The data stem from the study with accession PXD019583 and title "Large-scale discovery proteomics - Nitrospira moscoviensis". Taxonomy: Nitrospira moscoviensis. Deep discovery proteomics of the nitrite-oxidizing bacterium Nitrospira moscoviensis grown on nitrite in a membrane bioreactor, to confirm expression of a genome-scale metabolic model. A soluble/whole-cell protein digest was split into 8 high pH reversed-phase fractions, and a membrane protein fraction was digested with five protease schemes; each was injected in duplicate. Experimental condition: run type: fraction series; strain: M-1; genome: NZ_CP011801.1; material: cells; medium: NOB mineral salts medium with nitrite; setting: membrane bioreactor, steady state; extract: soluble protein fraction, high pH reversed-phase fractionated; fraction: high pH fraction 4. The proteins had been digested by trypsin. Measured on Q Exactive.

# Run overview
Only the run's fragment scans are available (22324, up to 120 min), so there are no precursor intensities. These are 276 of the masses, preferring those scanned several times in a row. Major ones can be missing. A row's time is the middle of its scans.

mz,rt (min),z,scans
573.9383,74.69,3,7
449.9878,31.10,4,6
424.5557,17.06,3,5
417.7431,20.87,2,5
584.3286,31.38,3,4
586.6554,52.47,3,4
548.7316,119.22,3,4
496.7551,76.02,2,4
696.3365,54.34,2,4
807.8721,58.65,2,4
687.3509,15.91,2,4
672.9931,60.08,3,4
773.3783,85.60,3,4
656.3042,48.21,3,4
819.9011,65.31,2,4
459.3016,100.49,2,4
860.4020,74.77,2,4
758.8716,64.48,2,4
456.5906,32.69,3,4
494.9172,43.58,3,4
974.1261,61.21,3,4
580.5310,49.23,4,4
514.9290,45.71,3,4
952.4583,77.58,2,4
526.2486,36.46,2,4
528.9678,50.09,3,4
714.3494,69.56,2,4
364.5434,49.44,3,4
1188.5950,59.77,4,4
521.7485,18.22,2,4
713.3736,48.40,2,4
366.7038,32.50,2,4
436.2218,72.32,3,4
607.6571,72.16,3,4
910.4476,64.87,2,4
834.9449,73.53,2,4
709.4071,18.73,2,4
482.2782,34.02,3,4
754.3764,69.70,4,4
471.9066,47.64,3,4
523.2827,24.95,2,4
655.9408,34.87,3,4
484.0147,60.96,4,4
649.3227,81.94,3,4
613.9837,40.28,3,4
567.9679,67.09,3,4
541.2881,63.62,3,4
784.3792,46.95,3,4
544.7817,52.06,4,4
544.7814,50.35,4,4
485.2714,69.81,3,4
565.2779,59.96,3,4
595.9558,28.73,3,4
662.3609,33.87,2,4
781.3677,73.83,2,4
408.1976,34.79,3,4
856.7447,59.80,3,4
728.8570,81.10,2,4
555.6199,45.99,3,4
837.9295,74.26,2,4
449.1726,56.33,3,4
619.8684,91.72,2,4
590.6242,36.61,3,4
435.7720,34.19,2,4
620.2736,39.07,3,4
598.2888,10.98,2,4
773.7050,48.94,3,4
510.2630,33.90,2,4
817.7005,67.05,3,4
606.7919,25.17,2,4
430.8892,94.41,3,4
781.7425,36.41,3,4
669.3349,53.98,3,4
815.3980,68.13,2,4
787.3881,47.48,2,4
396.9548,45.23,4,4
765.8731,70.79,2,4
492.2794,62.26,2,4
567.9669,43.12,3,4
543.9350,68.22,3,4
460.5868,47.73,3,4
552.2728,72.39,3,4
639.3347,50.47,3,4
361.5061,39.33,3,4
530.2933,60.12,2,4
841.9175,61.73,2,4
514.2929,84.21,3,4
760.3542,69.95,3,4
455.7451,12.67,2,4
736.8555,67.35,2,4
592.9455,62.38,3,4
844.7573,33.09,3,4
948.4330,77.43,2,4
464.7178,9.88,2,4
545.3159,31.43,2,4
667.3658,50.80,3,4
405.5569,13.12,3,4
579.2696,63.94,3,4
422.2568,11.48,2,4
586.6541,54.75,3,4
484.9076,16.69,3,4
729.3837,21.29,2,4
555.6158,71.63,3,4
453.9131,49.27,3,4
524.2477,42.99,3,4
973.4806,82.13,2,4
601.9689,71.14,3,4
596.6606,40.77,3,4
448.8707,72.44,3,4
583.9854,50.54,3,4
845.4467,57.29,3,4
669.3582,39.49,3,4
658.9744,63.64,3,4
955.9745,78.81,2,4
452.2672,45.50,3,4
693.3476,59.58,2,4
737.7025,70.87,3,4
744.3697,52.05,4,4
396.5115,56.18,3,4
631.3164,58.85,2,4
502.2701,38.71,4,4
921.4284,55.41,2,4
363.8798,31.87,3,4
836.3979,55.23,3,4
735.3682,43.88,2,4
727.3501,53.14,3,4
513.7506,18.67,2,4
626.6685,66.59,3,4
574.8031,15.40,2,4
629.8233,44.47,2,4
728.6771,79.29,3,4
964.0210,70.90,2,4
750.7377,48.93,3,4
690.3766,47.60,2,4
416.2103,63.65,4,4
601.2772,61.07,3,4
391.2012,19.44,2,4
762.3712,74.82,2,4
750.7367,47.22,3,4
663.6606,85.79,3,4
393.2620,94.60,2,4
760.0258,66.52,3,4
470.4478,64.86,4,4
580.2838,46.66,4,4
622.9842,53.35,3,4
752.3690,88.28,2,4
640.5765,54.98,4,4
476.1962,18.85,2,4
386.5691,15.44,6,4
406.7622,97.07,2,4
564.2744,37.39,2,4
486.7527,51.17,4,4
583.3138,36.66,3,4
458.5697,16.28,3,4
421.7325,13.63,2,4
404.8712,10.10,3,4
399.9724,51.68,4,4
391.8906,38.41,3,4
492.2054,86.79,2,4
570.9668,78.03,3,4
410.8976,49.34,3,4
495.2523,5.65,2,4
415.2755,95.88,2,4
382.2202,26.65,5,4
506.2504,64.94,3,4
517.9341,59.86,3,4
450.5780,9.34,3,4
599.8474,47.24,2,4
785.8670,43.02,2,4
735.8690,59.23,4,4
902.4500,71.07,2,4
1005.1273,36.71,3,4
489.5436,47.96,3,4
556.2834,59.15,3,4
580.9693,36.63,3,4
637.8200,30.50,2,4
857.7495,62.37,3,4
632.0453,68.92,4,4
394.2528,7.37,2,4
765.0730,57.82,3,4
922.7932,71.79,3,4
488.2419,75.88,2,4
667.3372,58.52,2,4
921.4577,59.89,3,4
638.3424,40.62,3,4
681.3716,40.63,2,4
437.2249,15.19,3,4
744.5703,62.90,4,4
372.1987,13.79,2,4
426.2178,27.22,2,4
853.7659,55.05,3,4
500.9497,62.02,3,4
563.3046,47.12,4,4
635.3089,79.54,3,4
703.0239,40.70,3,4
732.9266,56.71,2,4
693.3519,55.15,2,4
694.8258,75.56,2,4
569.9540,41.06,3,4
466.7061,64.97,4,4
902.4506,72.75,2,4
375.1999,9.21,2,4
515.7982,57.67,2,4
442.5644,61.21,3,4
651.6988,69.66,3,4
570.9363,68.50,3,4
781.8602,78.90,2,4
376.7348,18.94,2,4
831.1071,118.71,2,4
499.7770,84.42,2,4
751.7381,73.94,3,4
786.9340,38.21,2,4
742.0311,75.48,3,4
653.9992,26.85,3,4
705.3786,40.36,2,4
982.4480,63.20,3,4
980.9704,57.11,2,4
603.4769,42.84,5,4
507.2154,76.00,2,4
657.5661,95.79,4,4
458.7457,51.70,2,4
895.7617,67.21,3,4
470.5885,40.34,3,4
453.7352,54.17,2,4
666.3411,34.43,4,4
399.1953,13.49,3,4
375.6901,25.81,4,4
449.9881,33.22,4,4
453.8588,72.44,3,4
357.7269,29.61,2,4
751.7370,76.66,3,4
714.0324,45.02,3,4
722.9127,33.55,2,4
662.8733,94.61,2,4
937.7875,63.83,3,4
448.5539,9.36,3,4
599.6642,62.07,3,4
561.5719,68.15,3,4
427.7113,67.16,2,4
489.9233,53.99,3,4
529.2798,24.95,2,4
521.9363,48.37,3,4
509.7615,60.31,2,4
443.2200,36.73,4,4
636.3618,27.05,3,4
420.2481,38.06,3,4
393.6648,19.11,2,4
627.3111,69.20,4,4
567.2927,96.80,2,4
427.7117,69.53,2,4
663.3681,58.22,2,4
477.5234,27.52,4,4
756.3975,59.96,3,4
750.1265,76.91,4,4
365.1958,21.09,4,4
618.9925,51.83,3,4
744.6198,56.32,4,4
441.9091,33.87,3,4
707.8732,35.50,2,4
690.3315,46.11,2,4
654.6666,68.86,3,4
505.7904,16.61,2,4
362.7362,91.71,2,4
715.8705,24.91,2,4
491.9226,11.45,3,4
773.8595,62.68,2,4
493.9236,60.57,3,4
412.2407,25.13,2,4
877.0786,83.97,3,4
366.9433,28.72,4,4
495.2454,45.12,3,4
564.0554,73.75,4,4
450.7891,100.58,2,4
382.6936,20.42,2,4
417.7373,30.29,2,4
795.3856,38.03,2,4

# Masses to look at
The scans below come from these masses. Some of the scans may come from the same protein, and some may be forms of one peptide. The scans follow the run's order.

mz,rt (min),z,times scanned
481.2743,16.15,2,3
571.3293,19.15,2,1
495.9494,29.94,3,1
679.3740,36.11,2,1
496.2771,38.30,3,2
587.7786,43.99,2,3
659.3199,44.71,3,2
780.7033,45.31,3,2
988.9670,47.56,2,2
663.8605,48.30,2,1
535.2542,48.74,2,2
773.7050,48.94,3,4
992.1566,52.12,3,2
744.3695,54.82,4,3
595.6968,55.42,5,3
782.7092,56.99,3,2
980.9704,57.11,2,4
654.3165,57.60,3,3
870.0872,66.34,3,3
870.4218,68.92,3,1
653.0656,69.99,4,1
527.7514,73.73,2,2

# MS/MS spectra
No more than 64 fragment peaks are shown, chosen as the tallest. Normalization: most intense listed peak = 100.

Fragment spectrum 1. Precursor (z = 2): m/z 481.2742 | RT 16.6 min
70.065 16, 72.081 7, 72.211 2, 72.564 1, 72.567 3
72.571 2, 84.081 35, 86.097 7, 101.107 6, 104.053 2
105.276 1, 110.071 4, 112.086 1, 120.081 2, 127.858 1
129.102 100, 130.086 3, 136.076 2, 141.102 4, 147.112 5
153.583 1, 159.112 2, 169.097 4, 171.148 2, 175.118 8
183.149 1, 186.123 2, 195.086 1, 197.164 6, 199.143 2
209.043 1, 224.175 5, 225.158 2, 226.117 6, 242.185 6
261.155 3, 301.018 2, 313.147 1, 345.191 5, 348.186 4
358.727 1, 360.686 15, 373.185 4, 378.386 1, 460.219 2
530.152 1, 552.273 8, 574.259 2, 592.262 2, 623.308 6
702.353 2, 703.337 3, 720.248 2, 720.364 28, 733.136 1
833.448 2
Peak identities:
* 70.07 = imm. P
* 84.08 = imm. K-NH3
* 86.10 = imm. L/I
* 101.11 = a1
* 120.08 = imm. F
* 129.10 = y1-H2O
* 130.09 = y1-NH3
* 147.11 = y1
* 224.18 = b2-H2O
* 225.16 = b2-NH3
* 226.12 = int. PAG
* 242.19 = b2
* 261.16 = y2
* 348.19 = y3
* 360.69 = y7++
* 373.19 = int. PAGF
* 460.22 = int. PAGFS
* 552.27 = y5
* 574.26 = int. PAGFSN
* 623.31 = y6
* 702.35 = y7-H2O
* 703.34 = y7-NH3
* 720.36 = y7
* 833.45 = y8
Rank 1: KLPAGFSNK, 99%
Protein: Plastocyanin-like domain-containing protein (NITMOv2_3660, A0A0K2GHG0)

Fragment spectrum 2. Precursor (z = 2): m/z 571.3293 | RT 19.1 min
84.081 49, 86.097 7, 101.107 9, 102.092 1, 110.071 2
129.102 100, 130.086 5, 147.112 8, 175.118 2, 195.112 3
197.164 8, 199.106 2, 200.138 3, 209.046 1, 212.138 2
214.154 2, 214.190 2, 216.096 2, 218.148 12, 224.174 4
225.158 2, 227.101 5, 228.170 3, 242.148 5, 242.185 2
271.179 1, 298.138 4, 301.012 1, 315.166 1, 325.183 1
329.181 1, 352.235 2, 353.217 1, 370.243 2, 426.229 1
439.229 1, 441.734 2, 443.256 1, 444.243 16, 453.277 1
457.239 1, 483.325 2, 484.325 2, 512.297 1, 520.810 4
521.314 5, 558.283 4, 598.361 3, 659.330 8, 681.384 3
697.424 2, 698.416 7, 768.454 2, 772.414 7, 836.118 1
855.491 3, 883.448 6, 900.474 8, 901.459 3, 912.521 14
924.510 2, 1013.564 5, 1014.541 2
Peak identities:
* 84.08 = imm. K-NH3
* 86.10 = imm. L/I
* 101.11 = a1
* 129.10 = y1-H2O
* 130.09 = y1-NH3
* 147.11 = y1
* 200.14 = y2-H2O
* 214.19 = a2
* 218.15 = y2
* 224.17 = b2-H2O
* 225.16 = b2-NH3
* 242.19 = b2
* 298.14 = int. PEA
* 329.18 = y3-H2O
* 352.24 = b3-H2O
* 353.22 = b3-NH3
* 370.24 = b3
* 426.23 = y4-H2O
* 441.73 = y8-H2O++
* 444.24 = y4
* 457.24 = int. QITN
* 483.33 = b4
* 558.28 = y5
* 659.33 = y6
* 681.38 = b6-NH3
* 698.42 = b6
* 772.41 = y7
* 883.45 = y8-NH3
* 900.47 = y8
* 924.51 = b8
* 1013.56 = y9
Rank 1: KIQITNPEAK, 99%
Protein: Plastocyanin-like domain-containing protein (NITMOv2_3660, A0A0K2GHG0)
Probable second peptide in the scan: VKGSAVNPVLR/2 at m/z 570.35, with y1 175.12, b2 228.17, b5 443.26, y4 484.33, y5 598.36, y9 912.52

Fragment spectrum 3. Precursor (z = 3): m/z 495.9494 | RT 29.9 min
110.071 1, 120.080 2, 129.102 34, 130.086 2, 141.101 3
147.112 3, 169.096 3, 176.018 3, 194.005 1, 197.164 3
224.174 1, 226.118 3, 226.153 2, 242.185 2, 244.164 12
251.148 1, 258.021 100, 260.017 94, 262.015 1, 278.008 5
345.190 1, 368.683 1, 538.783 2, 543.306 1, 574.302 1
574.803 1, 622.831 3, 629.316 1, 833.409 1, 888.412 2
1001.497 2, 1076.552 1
Compared with scan 1, the neutral mass is about 524.29 Da heavier. The peaks in common include scan 1's b2 and y1. Moved by the same mass, divided by the ion's charge: that scan's y5 to 1076.55 (y10 here), y7++ to 622.83 (y12++ here).
Peak identities:
* 120.08 = imm. F
* 129.10 = y1-H2O
* 130.09 = y1-NH3
* 147.11 = y1
* 224.17 = b2-H2O
* 226.15 = y2-H2O
* 242.19 = b2
* 244.16 = y2
* 538.78 = y10++
* 543.31 = y5
* 574.30 = y11++
* 574.80 = y11++ M+1
* 622.83 = y12++
* 1076.55 = y10
Rank 1: KLPAGFSNKGEIPK, 90%
Protein: Plastocyanin-like domain-containing protein (NITMOv2_3660, A0A0K2GHG0)

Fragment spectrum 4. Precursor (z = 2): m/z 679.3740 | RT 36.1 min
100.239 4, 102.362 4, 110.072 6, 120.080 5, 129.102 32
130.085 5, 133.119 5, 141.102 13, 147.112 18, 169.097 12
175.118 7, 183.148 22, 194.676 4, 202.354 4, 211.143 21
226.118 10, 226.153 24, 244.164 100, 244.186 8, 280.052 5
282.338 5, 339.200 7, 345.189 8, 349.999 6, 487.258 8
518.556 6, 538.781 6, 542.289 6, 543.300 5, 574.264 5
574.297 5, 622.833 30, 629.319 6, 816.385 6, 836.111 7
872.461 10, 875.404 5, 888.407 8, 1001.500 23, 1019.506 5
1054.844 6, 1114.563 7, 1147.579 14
Relative to scan 3, the neutral mass is about 128.09 Da lighter. Recurring here: scan 3's y1, y2, y10++ and y12++.
Peak identities:
* 120.08 = imm. F
* 129.10 = y1-H2O
* 130.09 = y1-NH3
* 141.10 = int. PA-CO
* 147.11 = y1
* 169.10 = int. PA
* 183.15 = a2
* 211.14 = b2
* 226.12 = int. PAG
* 226.15 = y2-H2O
* 244.16 = y2
* 339.20 = b4
* 538.78 = y10++
* 622.83 = y12++
* 872.46 = b9
* 1001.50 = b10
Rank 1: LPAGFSNKGEIPK, 99%
Protein: Plastocyanin-like domain-containing protein (NITMOv2_3660, A0A0K2GHG0)

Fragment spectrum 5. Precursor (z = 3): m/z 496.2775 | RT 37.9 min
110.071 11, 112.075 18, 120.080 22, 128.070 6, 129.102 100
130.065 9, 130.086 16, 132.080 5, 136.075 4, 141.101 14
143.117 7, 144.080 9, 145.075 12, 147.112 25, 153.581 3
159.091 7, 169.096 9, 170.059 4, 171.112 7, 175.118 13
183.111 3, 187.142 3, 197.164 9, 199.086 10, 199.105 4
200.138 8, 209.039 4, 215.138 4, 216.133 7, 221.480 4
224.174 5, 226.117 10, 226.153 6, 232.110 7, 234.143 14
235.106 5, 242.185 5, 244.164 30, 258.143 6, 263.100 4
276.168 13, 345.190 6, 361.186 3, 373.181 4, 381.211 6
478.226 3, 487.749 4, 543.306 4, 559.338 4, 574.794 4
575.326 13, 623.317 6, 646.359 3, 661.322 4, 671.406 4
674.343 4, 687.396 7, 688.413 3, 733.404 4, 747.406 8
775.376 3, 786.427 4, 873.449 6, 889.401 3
Relative to scan 3, the neutral mass is about 0.98 Da heavier. Shared peaks include scan 3's b2, y1, y2 and y5. Moved by the same mass, divided by the ion's charge: scan 3's y11++ to 574.79, y12++ to 623.32.
Peak identities:
* 120.08 = imm. F
* 129.10 = y1-H2O
* 130.09 = y1-NH3
* 147.11 = y1
* 224.17 = b2-H2O
* 226.12 = int. PAG
* 226.15 = y2-H2O
* 242.19 = b2
* 244.16 = y2
* 478.23 = int. FSN(+0.98)K
* 543.31 = y5
* 574.79 = y11++
* 623.32 = y12++
* 671.41 = y6
* 786.43 = y7
* 873.45 = y8
Rank 1: KLPAGFSN(+0.98)KGEIPK, 99%
Protein: Plastocyanin-like domain-containing protein (NITMOv2_3660, A0A0K2GHG0)

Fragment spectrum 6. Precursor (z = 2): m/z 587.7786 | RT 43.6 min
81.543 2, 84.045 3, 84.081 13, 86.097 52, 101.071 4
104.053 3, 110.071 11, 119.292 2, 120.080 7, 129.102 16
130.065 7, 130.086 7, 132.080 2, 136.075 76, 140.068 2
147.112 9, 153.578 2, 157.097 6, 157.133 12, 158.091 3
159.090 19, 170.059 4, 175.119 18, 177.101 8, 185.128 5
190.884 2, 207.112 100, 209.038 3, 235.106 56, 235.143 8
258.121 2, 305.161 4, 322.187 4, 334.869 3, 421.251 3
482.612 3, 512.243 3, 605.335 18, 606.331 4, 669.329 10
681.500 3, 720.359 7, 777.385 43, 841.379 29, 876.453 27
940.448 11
Peak identities:
* 104.05 = imm. M
* 120.08 = imm. F
* 129.10 = int. VG-CO
* 136.08 = imm. Y
* 157.10 = int. VG
* 158.09 = y1-NH3
* 175.12 = y1
* 207.11 = a2
* 235.11 = b2
* 305.16 = y2-NH3
* 322.19 = y2
* 421.25 = y3
* 605.34 = y5-CH4SO
* 669.33 = y5
* 720.36 = y6-CH4SO
* 777.39 = y7-CH4SO
* 841.38 = y7
* 876.45 = y8-CH4SO
* 940.45 = y8
Rank 1: AYVGDTM(+15.99)VFR, 99%
Protein: Plastocyanin-like domain-containing protein (NITMOv2_3660, A0A0K2GHG0)

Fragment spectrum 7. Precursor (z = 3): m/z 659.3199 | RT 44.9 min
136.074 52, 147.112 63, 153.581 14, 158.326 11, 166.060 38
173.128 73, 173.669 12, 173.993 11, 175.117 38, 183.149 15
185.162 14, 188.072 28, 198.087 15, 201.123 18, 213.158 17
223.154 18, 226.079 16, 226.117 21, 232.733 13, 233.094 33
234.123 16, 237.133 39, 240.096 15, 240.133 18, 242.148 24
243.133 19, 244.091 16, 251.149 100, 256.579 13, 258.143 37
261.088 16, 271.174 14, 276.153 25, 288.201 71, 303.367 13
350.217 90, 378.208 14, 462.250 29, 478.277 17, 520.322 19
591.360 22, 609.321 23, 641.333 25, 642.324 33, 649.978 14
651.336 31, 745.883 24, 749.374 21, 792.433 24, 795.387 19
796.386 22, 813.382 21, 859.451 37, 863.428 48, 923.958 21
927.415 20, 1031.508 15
Peak identities:
* 147.11 = y1
* 223.15 = a2
* 242.15 = int. IGA
* 251.15 = b2
* 258.14 = y2-H2O
* 276.15 = y2
* 350.22 = b3
* 462.25 = y4
* 520.32 = b5
* 591.36 = b6
* 609.32 = y5
* 792.43 = b8
* 813.38 = y7
* 863.43 = y8-CH4SO
* 927.42 = y8
Rank 1: IHVIGASNEQNGM(+15.99)FSVEK, 99%
Protein: Plastocyanin-like domain-containing protein (NITMOv2_3660, A0A0K2GHG0)

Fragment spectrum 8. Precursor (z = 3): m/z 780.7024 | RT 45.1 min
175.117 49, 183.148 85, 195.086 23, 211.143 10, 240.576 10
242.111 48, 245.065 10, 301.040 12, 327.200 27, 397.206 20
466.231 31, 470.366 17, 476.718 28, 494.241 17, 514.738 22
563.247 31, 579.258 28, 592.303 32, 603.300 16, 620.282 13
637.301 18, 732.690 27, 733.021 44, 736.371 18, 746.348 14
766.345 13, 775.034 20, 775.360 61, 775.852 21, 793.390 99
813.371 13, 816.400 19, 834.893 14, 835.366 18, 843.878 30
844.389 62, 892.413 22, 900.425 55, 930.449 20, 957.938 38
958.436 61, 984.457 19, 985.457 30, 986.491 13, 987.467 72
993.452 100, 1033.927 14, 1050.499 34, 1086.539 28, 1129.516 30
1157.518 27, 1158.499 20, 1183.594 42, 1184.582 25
Peak identities:
* 175.12 = y1
* 183.15 = int. PI-CO
* 195.09 = int. GH
* 211.14 = int. PI
* 242.11 = b3
* 397.21 = y7++
* 494.24 = y9++
* 579.26 = b11++
* 592.30 = y11++
* 620.28 = y5-NH3
* 637.30 = y5
* 732.69 = y20+++
* 733.02 = y20+++ M+1
* 736.37 = y6
* 766.35 = y14-H2O++
* 775.03 = parent-NH3+++
* 775.36 = y14++
* 793.39 = y7
* 834.89 = y15-H2O++
* 835.37 = y15-NH3++
* 843.88 = y15++
* 900.43 = y16++
* 930.45 = y8
* 957.94 = y17++
* 958.44 = y17++ M+1
* 984.46 = y18-H2O++
* 987.47 = y9
* 993.45 = y18++
* 1086.54 = y10
* 1129.52 = a11
* 1157.52 = b11
* 1183.59 = y11
Rank 1: SGPIADIHTNEPVGHGVNNSFR, carrying a sodium ion in place of a proton (+21.982 Da) at an undetermined site, 90%
Protein: Plastocyanin-like domain-containing protein (NITMOv2_3660, A0A0K2GHG0)

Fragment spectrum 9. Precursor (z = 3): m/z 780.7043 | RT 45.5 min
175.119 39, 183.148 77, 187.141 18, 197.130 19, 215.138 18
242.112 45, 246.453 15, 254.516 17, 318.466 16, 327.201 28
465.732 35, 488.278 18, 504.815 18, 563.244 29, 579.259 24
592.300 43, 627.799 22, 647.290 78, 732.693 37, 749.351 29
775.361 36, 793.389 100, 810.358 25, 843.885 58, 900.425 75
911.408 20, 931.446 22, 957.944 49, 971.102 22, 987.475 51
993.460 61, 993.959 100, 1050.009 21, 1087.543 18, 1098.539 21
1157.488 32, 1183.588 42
Same precursor as scan 8 and at about the same time. Recurring here: scan 8's y11, y11++, y14++, y15++, y16++, y17++, y18++ and y20+++.
Peak identities:
* 175.12 = y1
* 197.13 = int. PV
* 242.11 = b3
* 465.73 = y8++
* 579.26 = b11++
* 592.30 = y11++
* 627.80 = b12++
* 732.69 = y20+++
* 775.36 = y14++
* 793.39 = y7
* 843.89 = y15++
* 900.43 = y16++
* 957.94 = y17++
* 987.48 = y9
* 993.46 = y18++
* 993.96 = y18++ M+1
* 1050.01 = y19++
* 1098.54 = y20++
* 1183.59 = y11
Rank 1: SGPIADIHTNEPVGHGVNNSFR plus a sodium ion in place of a proton (+21.982 Da), site not determined, 90%
Protein: Plastocyanin-like domain-containing protein (NITMOv2_3660, A0A0K2GHG0)

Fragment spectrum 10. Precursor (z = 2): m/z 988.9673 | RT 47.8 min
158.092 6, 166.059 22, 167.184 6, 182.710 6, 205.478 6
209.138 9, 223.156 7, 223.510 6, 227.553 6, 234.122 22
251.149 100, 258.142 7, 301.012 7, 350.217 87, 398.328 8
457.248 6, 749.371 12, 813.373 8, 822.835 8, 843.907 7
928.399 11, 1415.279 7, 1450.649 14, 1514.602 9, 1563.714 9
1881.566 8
Against scan 7, the neutral mass is about 0.98 Da heavier. Shared peaks include that scan's b2, b3 and y7. Moved by the same mass: scan 7's y8 to 928.40.
Peak identities:
* 223.16 = a2
* 251.15 = b2
* 258.14 = y2-H2O
* 350.22 = b3
* 813.37 = y7
* 928.40 = y8
* 1450.65 = y14-CH4SO
Rank 1: IHVIGASNEQN(+0.98)GM(+15.99)FSVEK, 60%
Protein: Plastocyanin-like domain-containing protein (NITMOv2_3660, A0A0K2GHG0), if the peptide is right

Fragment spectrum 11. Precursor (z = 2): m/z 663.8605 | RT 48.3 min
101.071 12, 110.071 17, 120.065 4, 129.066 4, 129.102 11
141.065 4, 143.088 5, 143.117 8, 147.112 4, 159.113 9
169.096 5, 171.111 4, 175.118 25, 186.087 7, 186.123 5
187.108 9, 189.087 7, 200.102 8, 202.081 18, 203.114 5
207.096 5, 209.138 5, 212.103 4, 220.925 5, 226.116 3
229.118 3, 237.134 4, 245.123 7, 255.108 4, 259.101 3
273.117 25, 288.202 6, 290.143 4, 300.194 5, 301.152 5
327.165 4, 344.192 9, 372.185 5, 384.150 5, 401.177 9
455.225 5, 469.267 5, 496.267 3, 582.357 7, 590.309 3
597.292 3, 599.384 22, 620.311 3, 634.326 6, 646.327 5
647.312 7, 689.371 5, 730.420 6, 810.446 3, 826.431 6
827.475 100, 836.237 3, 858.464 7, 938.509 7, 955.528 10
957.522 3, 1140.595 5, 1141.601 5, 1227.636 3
Peak identities:
* 101.07 = imm. Q
* 129.07 = int. GA
* 159.11 = a2
* 169.10 = b2-H2O
* 175.12 = y1
* 186.09 = int. GGA
* 187.11 = b2
* 200.10 = int. AQ
* 202.08 = int. SGG
* 226.12 = b3-H2O
* 273.12 = int. SGGA
* 288.20 = y2
* 301.15 = b4
* 344.19 = a5
* 372.19 = b5
* 469.27 = y8-H2O++
* 582.36 = y5-NH3
* 597.29 = b7
* 599.38 = y5
* 730.42 = y6
* 810.45 = y7-NH3
* 827.48 = y7
* 938.51 = y8-NH3
* 955.53 = y8
* 1140.60 = y11
* 1141.60 = y11 M+1
* 1227.64 = y12
Rank 1: VSGGAQPMPLTLR, 99%
Protein: Plastocyanin-like domain-containing protein (NITMOv2_3660, A0A0K2GHG0)

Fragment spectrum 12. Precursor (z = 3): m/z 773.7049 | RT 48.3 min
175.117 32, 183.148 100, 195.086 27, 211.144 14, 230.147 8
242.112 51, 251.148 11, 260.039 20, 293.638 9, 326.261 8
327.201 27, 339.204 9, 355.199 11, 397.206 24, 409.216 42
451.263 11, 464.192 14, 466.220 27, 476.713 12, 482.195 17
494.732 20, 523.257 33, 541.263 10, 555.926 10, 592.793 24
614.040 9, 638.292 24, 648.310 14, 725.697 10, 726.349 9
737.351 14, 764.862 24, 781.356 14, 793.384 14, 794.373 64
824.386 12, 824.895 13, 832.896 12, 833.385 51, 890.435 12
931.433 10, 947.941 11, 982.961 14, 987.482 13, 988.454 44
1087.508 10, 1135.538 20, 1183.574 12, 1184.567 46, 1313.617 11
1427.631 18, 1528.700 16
Peak identities:
* 175.12 = y1
* 183.15 = int. PI-CO
* 195.09 = int. GH
* 211.14 = int. PI
* 242.11 = b3
* 251.15 = int. IH
* 327.20 = a4
* 339.20 = int. GPIA
* 355.20 = b4
* 397.21 = int. PIAD
* 409.22 = y3
* 466.22 = y8++
* 482.20 = int. HTNE
* 494.73 = y9++
* 523.26 = b6-H2O
* 541.26 = b6
* 592.79 = y11++
* 638.29 = y5
* 648.31 = y12-H2O++
* 737.35 = y6
* 764.86 = y14++
* 794.37 = y7
* 824.39 = y15-H2O++
* 824.90 = y15-H2O++ M+1
* 832.90 = b17-NH3++
* 833.39 = y15++
* 931.43 = y8
* 982.96 = y18++
* 988.45 = y9
* 1087.51 = y10
* 1135.54 = b11
* 1184.57 = y11
* 1313.62 = y12
* 1427.63 = y13
* 1528.70 = y14
Rank 1: SGPIADIHTNEPVGHGVNN(+0.98)SFR, 50% / SGPIADIHTNEPVGHGVN(+0.98)NSFR, 50%
The doubt is over which residue is modified.
Protein: Plastocyanin-like domain-containing protein (NITMOv2_3660, A0A0K2GHG0)

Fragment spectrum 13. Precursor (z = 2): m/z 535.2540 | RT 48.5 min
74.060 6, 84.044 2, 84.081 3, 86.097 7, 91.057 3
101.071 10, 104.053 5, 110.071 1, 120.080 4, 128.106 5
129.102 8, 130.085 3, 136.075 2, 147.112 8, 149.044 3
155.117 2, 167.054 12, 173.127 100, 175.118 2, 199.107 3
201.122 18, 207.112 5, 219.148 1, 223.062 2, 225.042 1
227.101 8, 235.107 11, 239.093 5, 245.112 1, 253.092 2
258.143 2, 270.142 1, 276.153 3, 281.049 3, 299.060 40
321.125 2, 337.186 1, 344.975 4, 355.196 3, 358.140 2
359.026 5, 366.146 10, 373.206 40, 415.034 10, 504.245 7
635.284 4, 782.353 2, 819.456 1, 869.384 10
Peak identities:
* 74.06 = a1
* 84.04 = imm. E-H2O
* 84.08 = imm. K-NH3
* 104.05 = imm. M
* 120.08 = imm. F
* 129.10 = y1-H2O
* 130.09 = y1-NH3
* 147.11 = y1
* 173.13 = a2
* 199.11 = int. PE-CO
* 201.12 = b2
* 207.11 = int. SF-CO
* 227.10 = int. PE
* 235.11 = int. SF
* 258.14 = y2-H2O
* 270.14 = b3-H2O
* 276.15 = y2
* 355.20 = y3-H2O
* 358.14 = int. MPE
* 366.15 = int. SFM
* 373.21 = y3
* 504.25 = y4
* 635.28 = y5
* 782.35 = y6
* 869.38 = y7
Rank 1: TVSFMMPEK, 99%
Protein: Plastocyanin-like domain-containing protein (NITMOv2_3660, A0A0K2GHG0)

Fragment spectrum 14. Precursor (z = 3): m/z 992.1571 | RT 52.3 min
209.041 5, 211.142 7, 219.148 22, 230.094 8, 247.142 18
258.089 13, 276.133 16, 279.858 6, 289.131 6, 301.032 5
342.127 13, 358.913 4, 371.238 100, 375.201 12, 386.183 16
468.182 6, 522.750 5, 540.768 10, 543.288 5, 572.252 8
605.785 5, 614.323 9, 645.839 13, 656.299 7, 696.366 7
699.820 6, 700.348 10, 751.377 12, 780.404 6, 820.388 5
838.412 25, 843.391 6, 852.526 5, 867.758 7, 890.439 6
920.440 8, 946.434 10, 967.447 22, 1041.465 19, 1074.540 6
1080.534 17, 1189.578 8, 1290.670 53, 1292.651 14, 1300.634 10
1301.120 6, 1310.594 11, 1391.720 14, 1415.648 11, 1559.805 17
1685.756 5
Peak identities:
* 211.14 = int. PI
* 219.15 = a2
* 230.09 = int. PC(+57.02)-CO
* 247.14 = b2
* 258.09 = int. PC(+57.02)
* 276.13 = int. FQ
* 289.13 = int. C(+57.02)K
* 342.13 = int. PED
* 371.24 = y3
* 375.20 = b3
* 386.18 = int. PC(+57.02)K
* 540.77 = y10++
* 543.29 = y5
* 614.32 = y6
* 645.84 = y12++
* 696.37 = y13++
* 699.82 = b12-NH3++
* 751.38 = y7
* 780.40 = y15++
* 820.39 = y8-H2O
* 838.41 = y8
* 946.43 = b8
* 967.45 = y9
* 1074.54 = b9
* 1080.53 = y10
* 1290.67 = y12
* 1300.63 = b11
* 1391.72 = y13
* 1415.65 = b12
* 1559.81 = y15
Rank 1: VFQPC(+57.02)KADKPEDPATPIIESHAGDPVR, 99%
Protein: Plastocyanin-like domain-containing protein (NITMOv2_3660, A0A0K2GHG0)

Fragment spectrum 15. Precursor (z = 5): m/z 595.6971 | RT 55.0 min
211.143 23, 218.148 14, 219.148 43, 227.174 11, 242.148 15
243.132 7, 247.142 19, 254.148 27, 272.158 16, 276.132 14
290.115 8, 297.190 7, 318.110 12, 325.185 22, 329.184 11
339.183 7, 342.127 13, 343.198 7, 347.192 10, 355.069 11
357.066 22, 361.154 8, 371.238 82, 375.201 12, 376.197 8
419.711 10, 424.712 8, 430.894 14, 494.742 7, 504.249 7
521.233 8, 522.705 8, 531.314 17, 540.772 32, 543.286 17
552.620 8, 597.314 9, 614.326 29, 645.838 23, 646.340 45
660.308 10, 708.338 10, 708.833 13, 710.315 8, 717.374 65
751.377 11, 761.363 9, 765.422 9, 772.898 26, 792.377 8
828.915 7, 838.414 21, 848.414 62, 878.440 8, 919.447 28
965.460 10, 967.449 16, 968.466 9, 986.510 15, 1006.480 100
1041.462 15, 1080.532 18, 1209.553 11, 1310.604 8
Same neutral mass as scan 14, at another charge, but 3 min later. Shared peaks include scan 14's y5, y6, y7, y8, y9, y10, y10++ and y12++.
Peak identities:
* 219.15 = a2
* 247.14 = b2
* 342.13 = int. PED
* 371.24 = y3
* 375.20 = b3
* 376.20 = y7++
* 419.71 = y8++
* 430.89 = y12+++
* 540.77 = y10++
* 543.29 = y5
* 597.31 = y11++
* 614.33 = y6
* 645.84 = y12++
* 708.34 = b12++
* 708.83 = b12++ M+1
* 751.38 = y7
* 792.38 = b14++
* 828.92 = y16-H2O++
* 838.41 = y8
* 967.45 = y9
* 1080.53 = y10
Rank 1: VFQPC(+57.02)KADKPEDPATPIIESHAGDPVR, 99%
Protein: Plastocyanin-like domain-containing protein (NITMOv2_3660, A0A0K2GHG0)
Probable second peptide in the scan: ALSAMADALEAK/2 at m/z 595.80, with y2 218.15, b3 272.16, b4 343.20, y3 347.19, y5 531.31, y6 646.34, y7 717.37, y8 848.41, y9 919.45, y10 1006.48

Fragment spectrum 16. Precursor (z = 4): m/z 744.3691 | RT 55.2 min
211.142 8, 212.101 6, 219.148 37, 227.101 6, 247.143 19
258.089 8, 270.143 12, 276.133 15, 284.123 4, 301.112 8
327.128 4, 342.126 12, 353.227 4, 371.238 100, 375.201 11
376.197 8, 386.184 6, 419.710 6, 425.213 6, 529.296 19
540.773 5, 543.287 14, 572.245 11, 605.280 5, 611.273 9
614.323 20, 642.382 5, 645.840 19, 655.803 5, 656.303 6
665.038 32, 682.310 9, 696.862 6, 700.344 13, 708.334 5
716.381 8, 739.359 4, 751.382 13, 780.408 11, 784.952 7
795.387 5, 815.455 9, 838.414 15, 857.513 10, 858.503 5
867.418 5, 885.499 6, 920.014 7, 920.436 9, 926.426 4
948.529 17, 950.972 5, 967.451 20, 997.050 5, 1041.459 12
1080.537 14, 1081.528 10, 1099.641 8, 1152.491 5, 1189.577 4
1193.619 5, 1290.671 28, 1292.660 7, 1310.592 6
Same neutral mass as scan 15, at another charge and at about the same time. Recurring here: that scan's y7, y7++, y8, y8++, y9, y10, y10++ and y12++.
Peak identities:
* 211.14 = int. PI
* 219.15 = a2
* 227.10 = int. PE
* 247.14 = b2
* 258.09 = int. PC(+57.02)
* 270.14 = int. PAT
* 276.13 = int. FQ
* 284.12 = int. DPA
* 342.13 = int. PED
* 353.23 = y3-H2O
* 371.24 = y3
* 375.20 = b3
* 376.20 = y7++
* 386.18 = int. PC(+57.02)K
* 419.71 = y8++
* 540.77 = y10++
* 543.29 = y5
* 572.25 = int. PC(+57.02)KAD
* 614.32 = y6
* 645.84 = y12++
* 700.34 = int. PC(+57.02)KADK
* 708.33 = b12++
* 751.38 = y7
* 780.41 = y15++
* 838.41 = y8
* 867.42 = y24+++
* 950.97 = y18++
* 967.45 = y9
* 1080.54 = y10
* 1193.62 = y11
* 1290.67 = y12
Rank 1: VFQPC(+57.02)KADKPEDPATPIIESHAGDPVR, 99%
Protein: Plastocyanin-like domain-containing protein (NITMOv2_3660, A0A0K2GHG0)

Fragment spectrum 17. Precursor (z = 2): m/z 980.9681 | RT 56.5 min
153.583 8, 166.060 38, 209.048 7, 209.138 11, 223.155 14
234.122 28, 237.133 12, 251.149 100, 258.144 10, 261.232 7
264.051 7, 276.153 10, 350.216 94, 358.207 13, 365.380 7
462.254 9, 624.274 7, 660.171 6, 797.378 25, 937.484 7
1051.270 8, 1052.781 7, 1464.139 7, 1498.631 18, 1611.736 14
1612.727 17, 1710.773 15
Compared with scan 7, this peptide measures about 15.02 Da lighter. The peaks in common include scan 7's b2, b3, y2 and y4.
Peak identities:
* 209.14 = int. HV-CO
* 223.16 = a2
* 237.13 = int. HV
* 251.15 = b2
* 258.14 = y2-H2O
* 276.15 = y2
* 350.22 = b3
* 462.25 = y4
* 797.38 = y7
* 1498.63 = y14
* 1611.74 = y15
* 1612.73 = y15 M+1
* 1710.77 = y16
Rank 1: IHVIGASNEQN(+0.98)GMFSVEK, 85%
Protein: Plastocyanin-like domain-containing protein (NITMOv2_3660, A0A0K2GHG0)

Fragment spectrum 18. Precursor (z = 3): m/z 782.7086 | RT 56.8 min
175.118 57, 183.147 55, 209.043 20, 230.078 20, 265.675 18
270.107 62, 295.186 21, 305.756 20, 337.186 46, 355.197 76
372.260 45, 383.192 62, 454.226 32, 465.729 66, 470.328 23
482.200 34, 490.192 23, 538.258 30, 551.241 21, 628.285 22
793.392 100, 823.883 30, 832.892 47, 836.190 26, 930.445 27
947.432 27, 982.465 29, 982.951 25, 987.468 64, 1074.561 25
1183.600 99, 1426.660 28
Peak identities:
* 175.12 = y1
* 270.11 = b3
* 355.20 = a4
* 383.19 = b4
* 454.23 = b5
* 465.73 = y8++
* 482.20 = int. HTNE
* 551.24 = b6-H2O
* 793.39 = y7
* 823.88 = y15-H2O++
* 832.89 = y15++
* 930.45 = y8
* 982.47 = y18++
* 987.47 = y9
* 1183.60 = y11
* 1426.66 = y13
Rank 1: (+27.99)-SGPIADIHTNEPVGHGVNNSFR, 40%
Protein: Plastocyanin-like domain-containing protein (NITMOv2_3660, A0A0K2GHG0), if the peptide is right

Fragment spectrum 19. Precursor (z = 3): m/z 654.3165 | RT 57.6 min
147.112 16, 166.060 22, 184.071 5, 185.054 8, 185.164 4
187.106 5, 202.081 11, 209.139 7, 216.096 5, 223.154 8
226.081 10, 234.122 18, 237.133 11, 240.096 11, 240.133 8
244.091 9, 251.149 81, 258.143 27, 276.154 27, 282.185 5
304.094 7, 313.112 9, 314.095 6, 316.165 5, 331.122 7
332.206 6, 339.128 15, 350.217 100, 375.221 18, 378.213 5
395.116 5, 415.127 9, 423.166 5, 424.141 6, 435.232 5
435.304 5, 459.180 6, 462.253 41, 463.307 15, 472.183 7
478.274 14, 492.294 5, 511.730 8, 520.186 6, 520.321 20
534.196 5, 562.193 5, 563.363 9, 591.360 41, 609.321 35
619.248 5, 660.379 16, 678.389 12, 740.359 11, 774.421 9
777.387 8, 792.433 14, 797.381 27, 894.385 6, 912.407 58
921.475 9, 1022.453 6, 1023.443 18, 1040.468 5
Same neutral mass as scan 17, in a different charge state. Shared peaks include that scan's b2, b3, y2, y4 and y7.
Peak identities:
* 147.11 = y1
* 184.07 = int. SN-H2O
* 187.11 = int. SV
* 202.08 = int. SN
* 209.14 = int. HV-CO
* 216.10 = int. GAS
* 223.15 = a2
* 226.08 = int. NE-H2O
* 237.13 = int. HV
* 244.09 = int. NE
* 251.15 = b2
* 258.14 = y2-H2O
* 276.15 = y2
* 304.09 = int. N(+0.98)GM
* 313.11 = int. SNE-H2O
* 331.12 = int. SNE
* 332.21 = b3-H2O
* 350.22 = b3
* 375.22 = y3
* 423.17 = int. GMFS
* 459.18 = int. SNEQ
* 462.25 = y4
* 511.73 = y9-H2O++
* 520.32 = b5
* 563.36 = a6
* 591.36 = b6
* 609.32 = y5
* 660.38 = b7-H2O
* 678.39 = b7
* 740.36 = y6
* 774.42 = b8-H2O
* 792.43 = b8
* 797.38 = y7
* 912.41 = y8
* 921.48 = b9
* 1022.45 = y9-H2O
* 1023.44 = y9-NH3
* 1040.47 = y9
Rank 1: IHVIGASNEQN(+0.98)GMFSVEK, 99%
Protein: Plastocyanin-like domain-containing protein (NITMOv2_3660, A0A0K2GHG0)

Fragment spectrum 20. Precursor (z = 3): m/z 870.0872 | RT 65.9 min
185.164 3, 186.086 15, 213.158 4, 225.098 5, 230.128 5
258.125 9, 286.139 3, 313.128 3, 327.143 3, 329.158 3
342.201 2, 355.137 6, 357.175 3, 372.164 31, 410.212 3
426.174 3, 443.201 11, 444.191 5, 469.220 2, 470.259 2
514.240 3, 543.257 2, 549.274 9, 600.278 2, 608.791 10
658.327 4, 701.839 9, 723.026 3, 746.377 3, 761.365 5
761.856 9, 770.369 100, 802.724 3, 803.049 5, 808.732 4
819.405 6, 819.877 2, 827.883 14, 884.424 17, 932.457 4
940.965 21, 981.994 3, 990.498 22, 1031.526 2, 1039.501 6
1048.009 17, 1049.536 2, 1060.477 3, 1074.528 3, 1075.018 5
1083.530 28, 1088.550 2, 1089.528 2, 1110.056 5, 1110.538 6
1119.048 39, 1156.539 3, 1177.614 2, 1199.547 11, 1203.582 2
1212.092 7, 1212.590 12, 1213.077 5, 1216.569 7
Peak identities:
* 185.16 = int. VI-CO
* 186.09 = b2
* 213.16 = int. VI
* 225.10 = int. HS
* 286.14 = int. ADV
* 329.16 = int. AWA
* 342.20 = int. IID
* 355.14 = b3-NH3
* 357.18 = int. AADV
* 372.16 = b3
* 410.21 = y6++
* 426.17 = b4-NH3
* 443.20 = b4
* 514.24 = b5
* 549.27 = y4
* 600.28 = y10-NH3++
* 608.79 = y10++
* 658.33 = y11++
* 701.84 = y12++
* 761.37 = y13-H2O++
* 761.86 = y13-NH3++
* 770.37 = y13++
* 827.88 = y14++
* 884.42 = y15++
* 932.46 = y16-NH3++
* 940.97 = y16++
* 981.99 = y17-NH3++
* 990.50 = y17++
* 1039.50 = y18-NH3++
* 1048.01 = y18++
* 1074.53 = y19-H2O++
* 1075.02 = y19-NH3++
* 1083.53 = y19++
* 1110.54 = y20-NH3++
* 1119.05 = y20++
* 1199.55 = y10-NH3
* 1203.58 = y21-NH3++
* 1212.09 = y21++
* 1212.59 = y21++ M+1
* 1216.57 = y10
Rank 1: NAWAADVIIDHSVPGNENRPNYR, 99%
Protein: Plastocyanin-like domain-containing protein (NITMOv2_3660, A0A0K2GHG0)

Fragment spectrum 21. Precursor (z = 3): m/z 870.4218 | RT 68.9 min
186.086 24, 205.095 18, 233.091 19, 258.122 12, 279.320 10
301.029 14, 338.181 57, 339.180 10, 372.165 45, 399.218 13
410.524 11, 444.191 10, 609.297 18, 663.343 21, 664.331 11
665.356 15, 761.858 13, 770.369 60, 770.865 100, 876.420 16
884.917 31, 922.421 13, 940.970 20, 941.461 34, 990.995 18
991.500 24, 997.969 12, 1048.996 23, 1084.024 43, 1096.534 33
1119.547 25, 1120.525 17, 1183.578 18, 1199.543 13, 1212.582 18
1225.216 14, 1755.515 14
Against scan 20, this peptide measures about 1.00 Da heavier. Shared peaks include that scan's b2 and b3. Moved by the same mass, divided by the ion's charge: that scan's y13++ to 770.87, y15++ to 884.92, y16++ to 941.46, y17++ to 991.00, y19++ to 1084.02.
Peak identities:
* 186.09 = b2
* 258.12 = int. AW
* 338.18 = y2
* 372.17 = b3
* 761.86 = y13-H2O++
* 770.87 = y13++
* 884.92 = y15++
* 941.46 = y16++
* 991.00 = y17++
* 991.50 = y17++ M+1
* 1084.02 = y19++
* 1119.55 = y20++
* 1199.54 = y10-H2O
* 1212.58 = y21++
Rank 1: NAWAADVIIDHSVPGNENRPN(+0.98)YR, 80%
Protein: Plastocyanin-like domain-containing protein (NITMOv2_3660, A0A0K2GHG0), if the peptide is right

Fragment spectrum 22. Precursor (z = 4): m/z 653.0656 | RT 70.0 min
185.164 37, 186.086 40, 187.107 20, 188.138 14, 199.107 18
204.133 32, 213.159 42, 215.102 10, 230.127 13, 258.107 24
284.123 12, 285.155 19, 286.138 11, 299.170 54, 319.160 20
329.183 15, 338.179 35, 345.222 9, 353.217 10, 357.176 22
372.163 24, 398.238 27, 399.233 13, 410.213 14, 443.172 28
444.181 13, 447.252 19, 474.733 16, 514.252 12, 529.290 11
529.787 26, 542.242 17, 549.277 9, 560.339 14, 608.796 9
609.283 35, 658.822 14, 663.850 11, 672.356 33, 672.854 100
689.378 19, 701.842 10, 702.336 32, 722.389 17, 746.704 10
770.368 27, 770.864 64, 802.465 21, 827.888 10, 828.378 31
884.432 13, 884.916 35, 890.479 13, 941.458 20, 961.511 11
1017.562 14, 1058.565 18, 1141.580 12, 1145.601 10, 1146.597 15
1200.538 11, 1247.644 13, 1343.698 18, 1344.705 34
Compared with scan 20, this peptide measures about 0.99 Da heavier. Shared peaks include that scan's b2, b3, y4 and y6++. Shifted by that mass, divided by the ion's charge: that scan's y10++ to 609.28, y11++ to 658.82, y12++ to 702.34, y13++ to 770.86, y14++ to 828.38.
Peak identities:
* 186.09 = b2
* 258.11 = int. AAD
* 286.14 = int. ADV
* 338.18 = y2
* 357.18 = int. AADV
* 372.16 = b3
* 410.21 = y6++
* 474.73 = y7++
* 514.25 = y13+++
* 549.28 = y4
* 609.28 = y10++
* 658.82 = y11++
* 702.34 = y12++
* 746.70 = y20+++
* 770.86 = y13++
* 828.38 = y14++
* 884.92 = y15++
* 941.46 = y16++
* 1200.54 = y10-NH3
Rank 1: NAWAADVIIDHSVPGN(+0.98)ENRPNYR, 95%
Protein: Plastocyanin-like domain-containing protein (NITMOv2_3660, A0A0K2GHG0)

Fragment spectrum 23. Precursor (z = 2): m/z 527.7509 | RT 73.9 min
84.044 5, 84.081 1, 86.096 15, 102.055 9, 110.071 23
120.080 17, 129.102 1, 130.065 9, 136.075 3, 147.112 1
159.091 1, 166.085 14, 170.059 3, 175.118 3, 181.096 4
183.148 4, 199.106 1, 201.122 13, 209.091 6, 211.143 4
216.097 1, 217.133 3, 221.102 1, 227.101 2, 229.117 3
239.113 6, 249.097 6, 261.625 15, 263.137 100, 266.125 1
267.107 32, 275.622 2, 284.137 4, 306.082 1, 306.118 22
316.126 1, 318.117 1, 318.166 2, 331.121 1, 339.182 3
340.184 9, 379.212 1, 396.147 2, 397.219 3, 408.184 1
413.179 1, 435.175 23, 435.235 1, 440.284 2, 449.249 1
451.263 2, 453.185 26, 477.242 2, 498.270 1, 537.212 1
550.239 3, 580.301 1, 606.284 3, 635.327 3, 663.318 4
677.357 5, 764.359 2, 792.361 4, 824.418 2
Peak identities:
* 84.04 = imm. E-H2O
* 86.10 = imm. L/I
* 102.06 = imm. E
* 110.07 = imm. H
* 120.08 = imm. F
* 159.09 = imm. W
* 166.09 = y1
* 183.15 = int. PI-CO
* 199.11 = int. EP-CO
* 209.09 = int. EP-H2O
* 211.14 = int. PI
* 227.10 = int. EP
* 239.11 = a2
* 249.10 = b2-H2O
* 263.14 = y2
* 267.11 = b2
* 275.62 = b4++
* 284.14 = int. WP
* 316.13 = int. EW
* 340.18 = int. PIE
* 397.22 = int. WPI
* 413.18 = int. EWP
* 435.18 = b3-H2O
* 453.19 = b3
* 550.24 = b4
* 635.33 = a5
* 663.32 = b5
* 792.36 = b6
Rank 1: HEWPIEPF, 98%
Protein: Plastocyanin-like domain-containing protein (NITMOv2_3660, A0A0K2GHG0)

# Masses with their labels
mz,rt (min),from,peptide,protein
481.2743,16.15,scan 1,KLPAGFSNK,Plastocyanin-like domain-containing protein (A0A0K2GHG0)
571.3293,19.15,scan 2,KIQITNPEAK,Plastocyanin-like domain-containing protein (A0A0K2GHG0)
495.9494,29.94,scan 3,KLPAGFSNKGEIPK,Plastocyanin-like domain-containing protein (A0A0K2GHG0)
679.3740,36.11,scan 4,LPAGFSNKGEIPK,Plastocyanin-like domain-containing protein (A0A0K2GHG0)
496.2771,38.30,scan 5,KLPAGFSN(+0.98)KGEIPK,Plastocyanin-like domain-containing protein (A0A0K2GHG0)
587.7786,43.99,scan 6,AYVGDTM(+15.99)VFR,Plastocyanin-like domain-containing protein (A0A0K2GHG0)
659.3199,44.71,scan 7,IHVIGASNEQNGM(+15.99)FSVEK,Plastocyanin-like domain-containing protein (A0A0K2GHG0)
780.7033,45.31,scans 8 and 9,SGPIADIHTNEPVGHGVNNSFR + a sodium ion in place of a proton (+21.982 Da) (site open),Plastocyanin-like domain-containing protein (A0A0K2GHG0)
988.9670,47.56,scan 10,IHVIGASNEQN(+0.98)GM(+15.99)FSVEK (uncertain),"Plastocyanin-like domain-containing protein (A0A0K2GHG0), if the peptide is right"
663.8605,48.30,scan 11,VSGGAQPMPLTLR,Plastocyanin-like domain-containing protein (A0A0K2GHG0)
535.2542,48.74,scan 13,TVSFMMPEK,Plastocyanin-like domain-containing protein (A0A0K2GHG0)
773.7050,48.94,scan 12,SGPIADIHTNEPVGHGVNN(+0.98)SFR (site uncertain),Plastocyanin-like domain-containing protein (A0A0K2GHG0)
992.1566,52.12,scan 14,VFQPC(+57.02)KADKPEDPATPIIESHAGDPVR,Plastocyanin-like domain-containing protein (A0A0K2GHG0)
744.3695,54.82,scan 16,VFQPC(+57.02)KADKPEDPATPIIESHAGDPVR,Plastocyanin-like domain-containing protein (A0A0K2GHG0)
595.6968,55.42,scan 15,VFQPC(+57.02)KADKPEDPATPIIESHAGDPVR,Plastocyanin-like domain-containing protein (A0A0K2GHG0)
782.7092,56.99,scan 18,(+27.99)-SGPIADIHTNEPVGHGVNNSFR (only a guess),"Plastocyanin-like domain-containing protein (A0A0K2GHG0), if the peptide is right"
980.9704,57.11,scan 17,IHVIGASNEQN(+0.98)GMFSVEK,Plastocyanin-like domain-containing protein (A0A0K2GHG0)
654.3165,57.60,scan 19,IHVIGASNEQN(+0.98)GMFSVEK,Plastocyanin-like domain-containing protein (A0A0K2GHG0)
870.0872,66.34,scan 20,NAWAADVIIDHSVPGNENRPNYR,Plastocyanin-like domain-containing protein (A0A0K2GHG0)
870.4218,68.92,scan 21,NAWAADVIIDHSVPGNENRPN(+0.98)YR (uncertain),"Plastocyanin-like domain-containing protein (A0A0K2GHG0), if the peptide is right"
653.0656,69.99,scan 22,NAWAADVIIDHSVPGN(+0.98)ENRPNYR,Plastocyanin-like domain-containing protein (A0A0K2GHG0)
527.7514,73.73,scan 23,HEWPIEPF,Plastocyanin-like domain-containing protein (A0A0K2GHG0)

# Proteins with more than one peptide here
- Scans 1, 2, 3, 4, 5, 6, 7, 8, 9, 11, 12, 13, 14, 15, 16, 17, 19, 20, 22 and 23: 12 peptides of Plastocyanin-like domain-containing protein (NITMOv2_3660, A0A0K2GHG0). These scans cover residues 984-1005, 1041-1049, 1105-1114, 1203-1216, 1257-1266, 1277-1289, 1400-1422 and 1472-1524 of its 1614 residues. Scans 10, 18 and 21 may belong here too.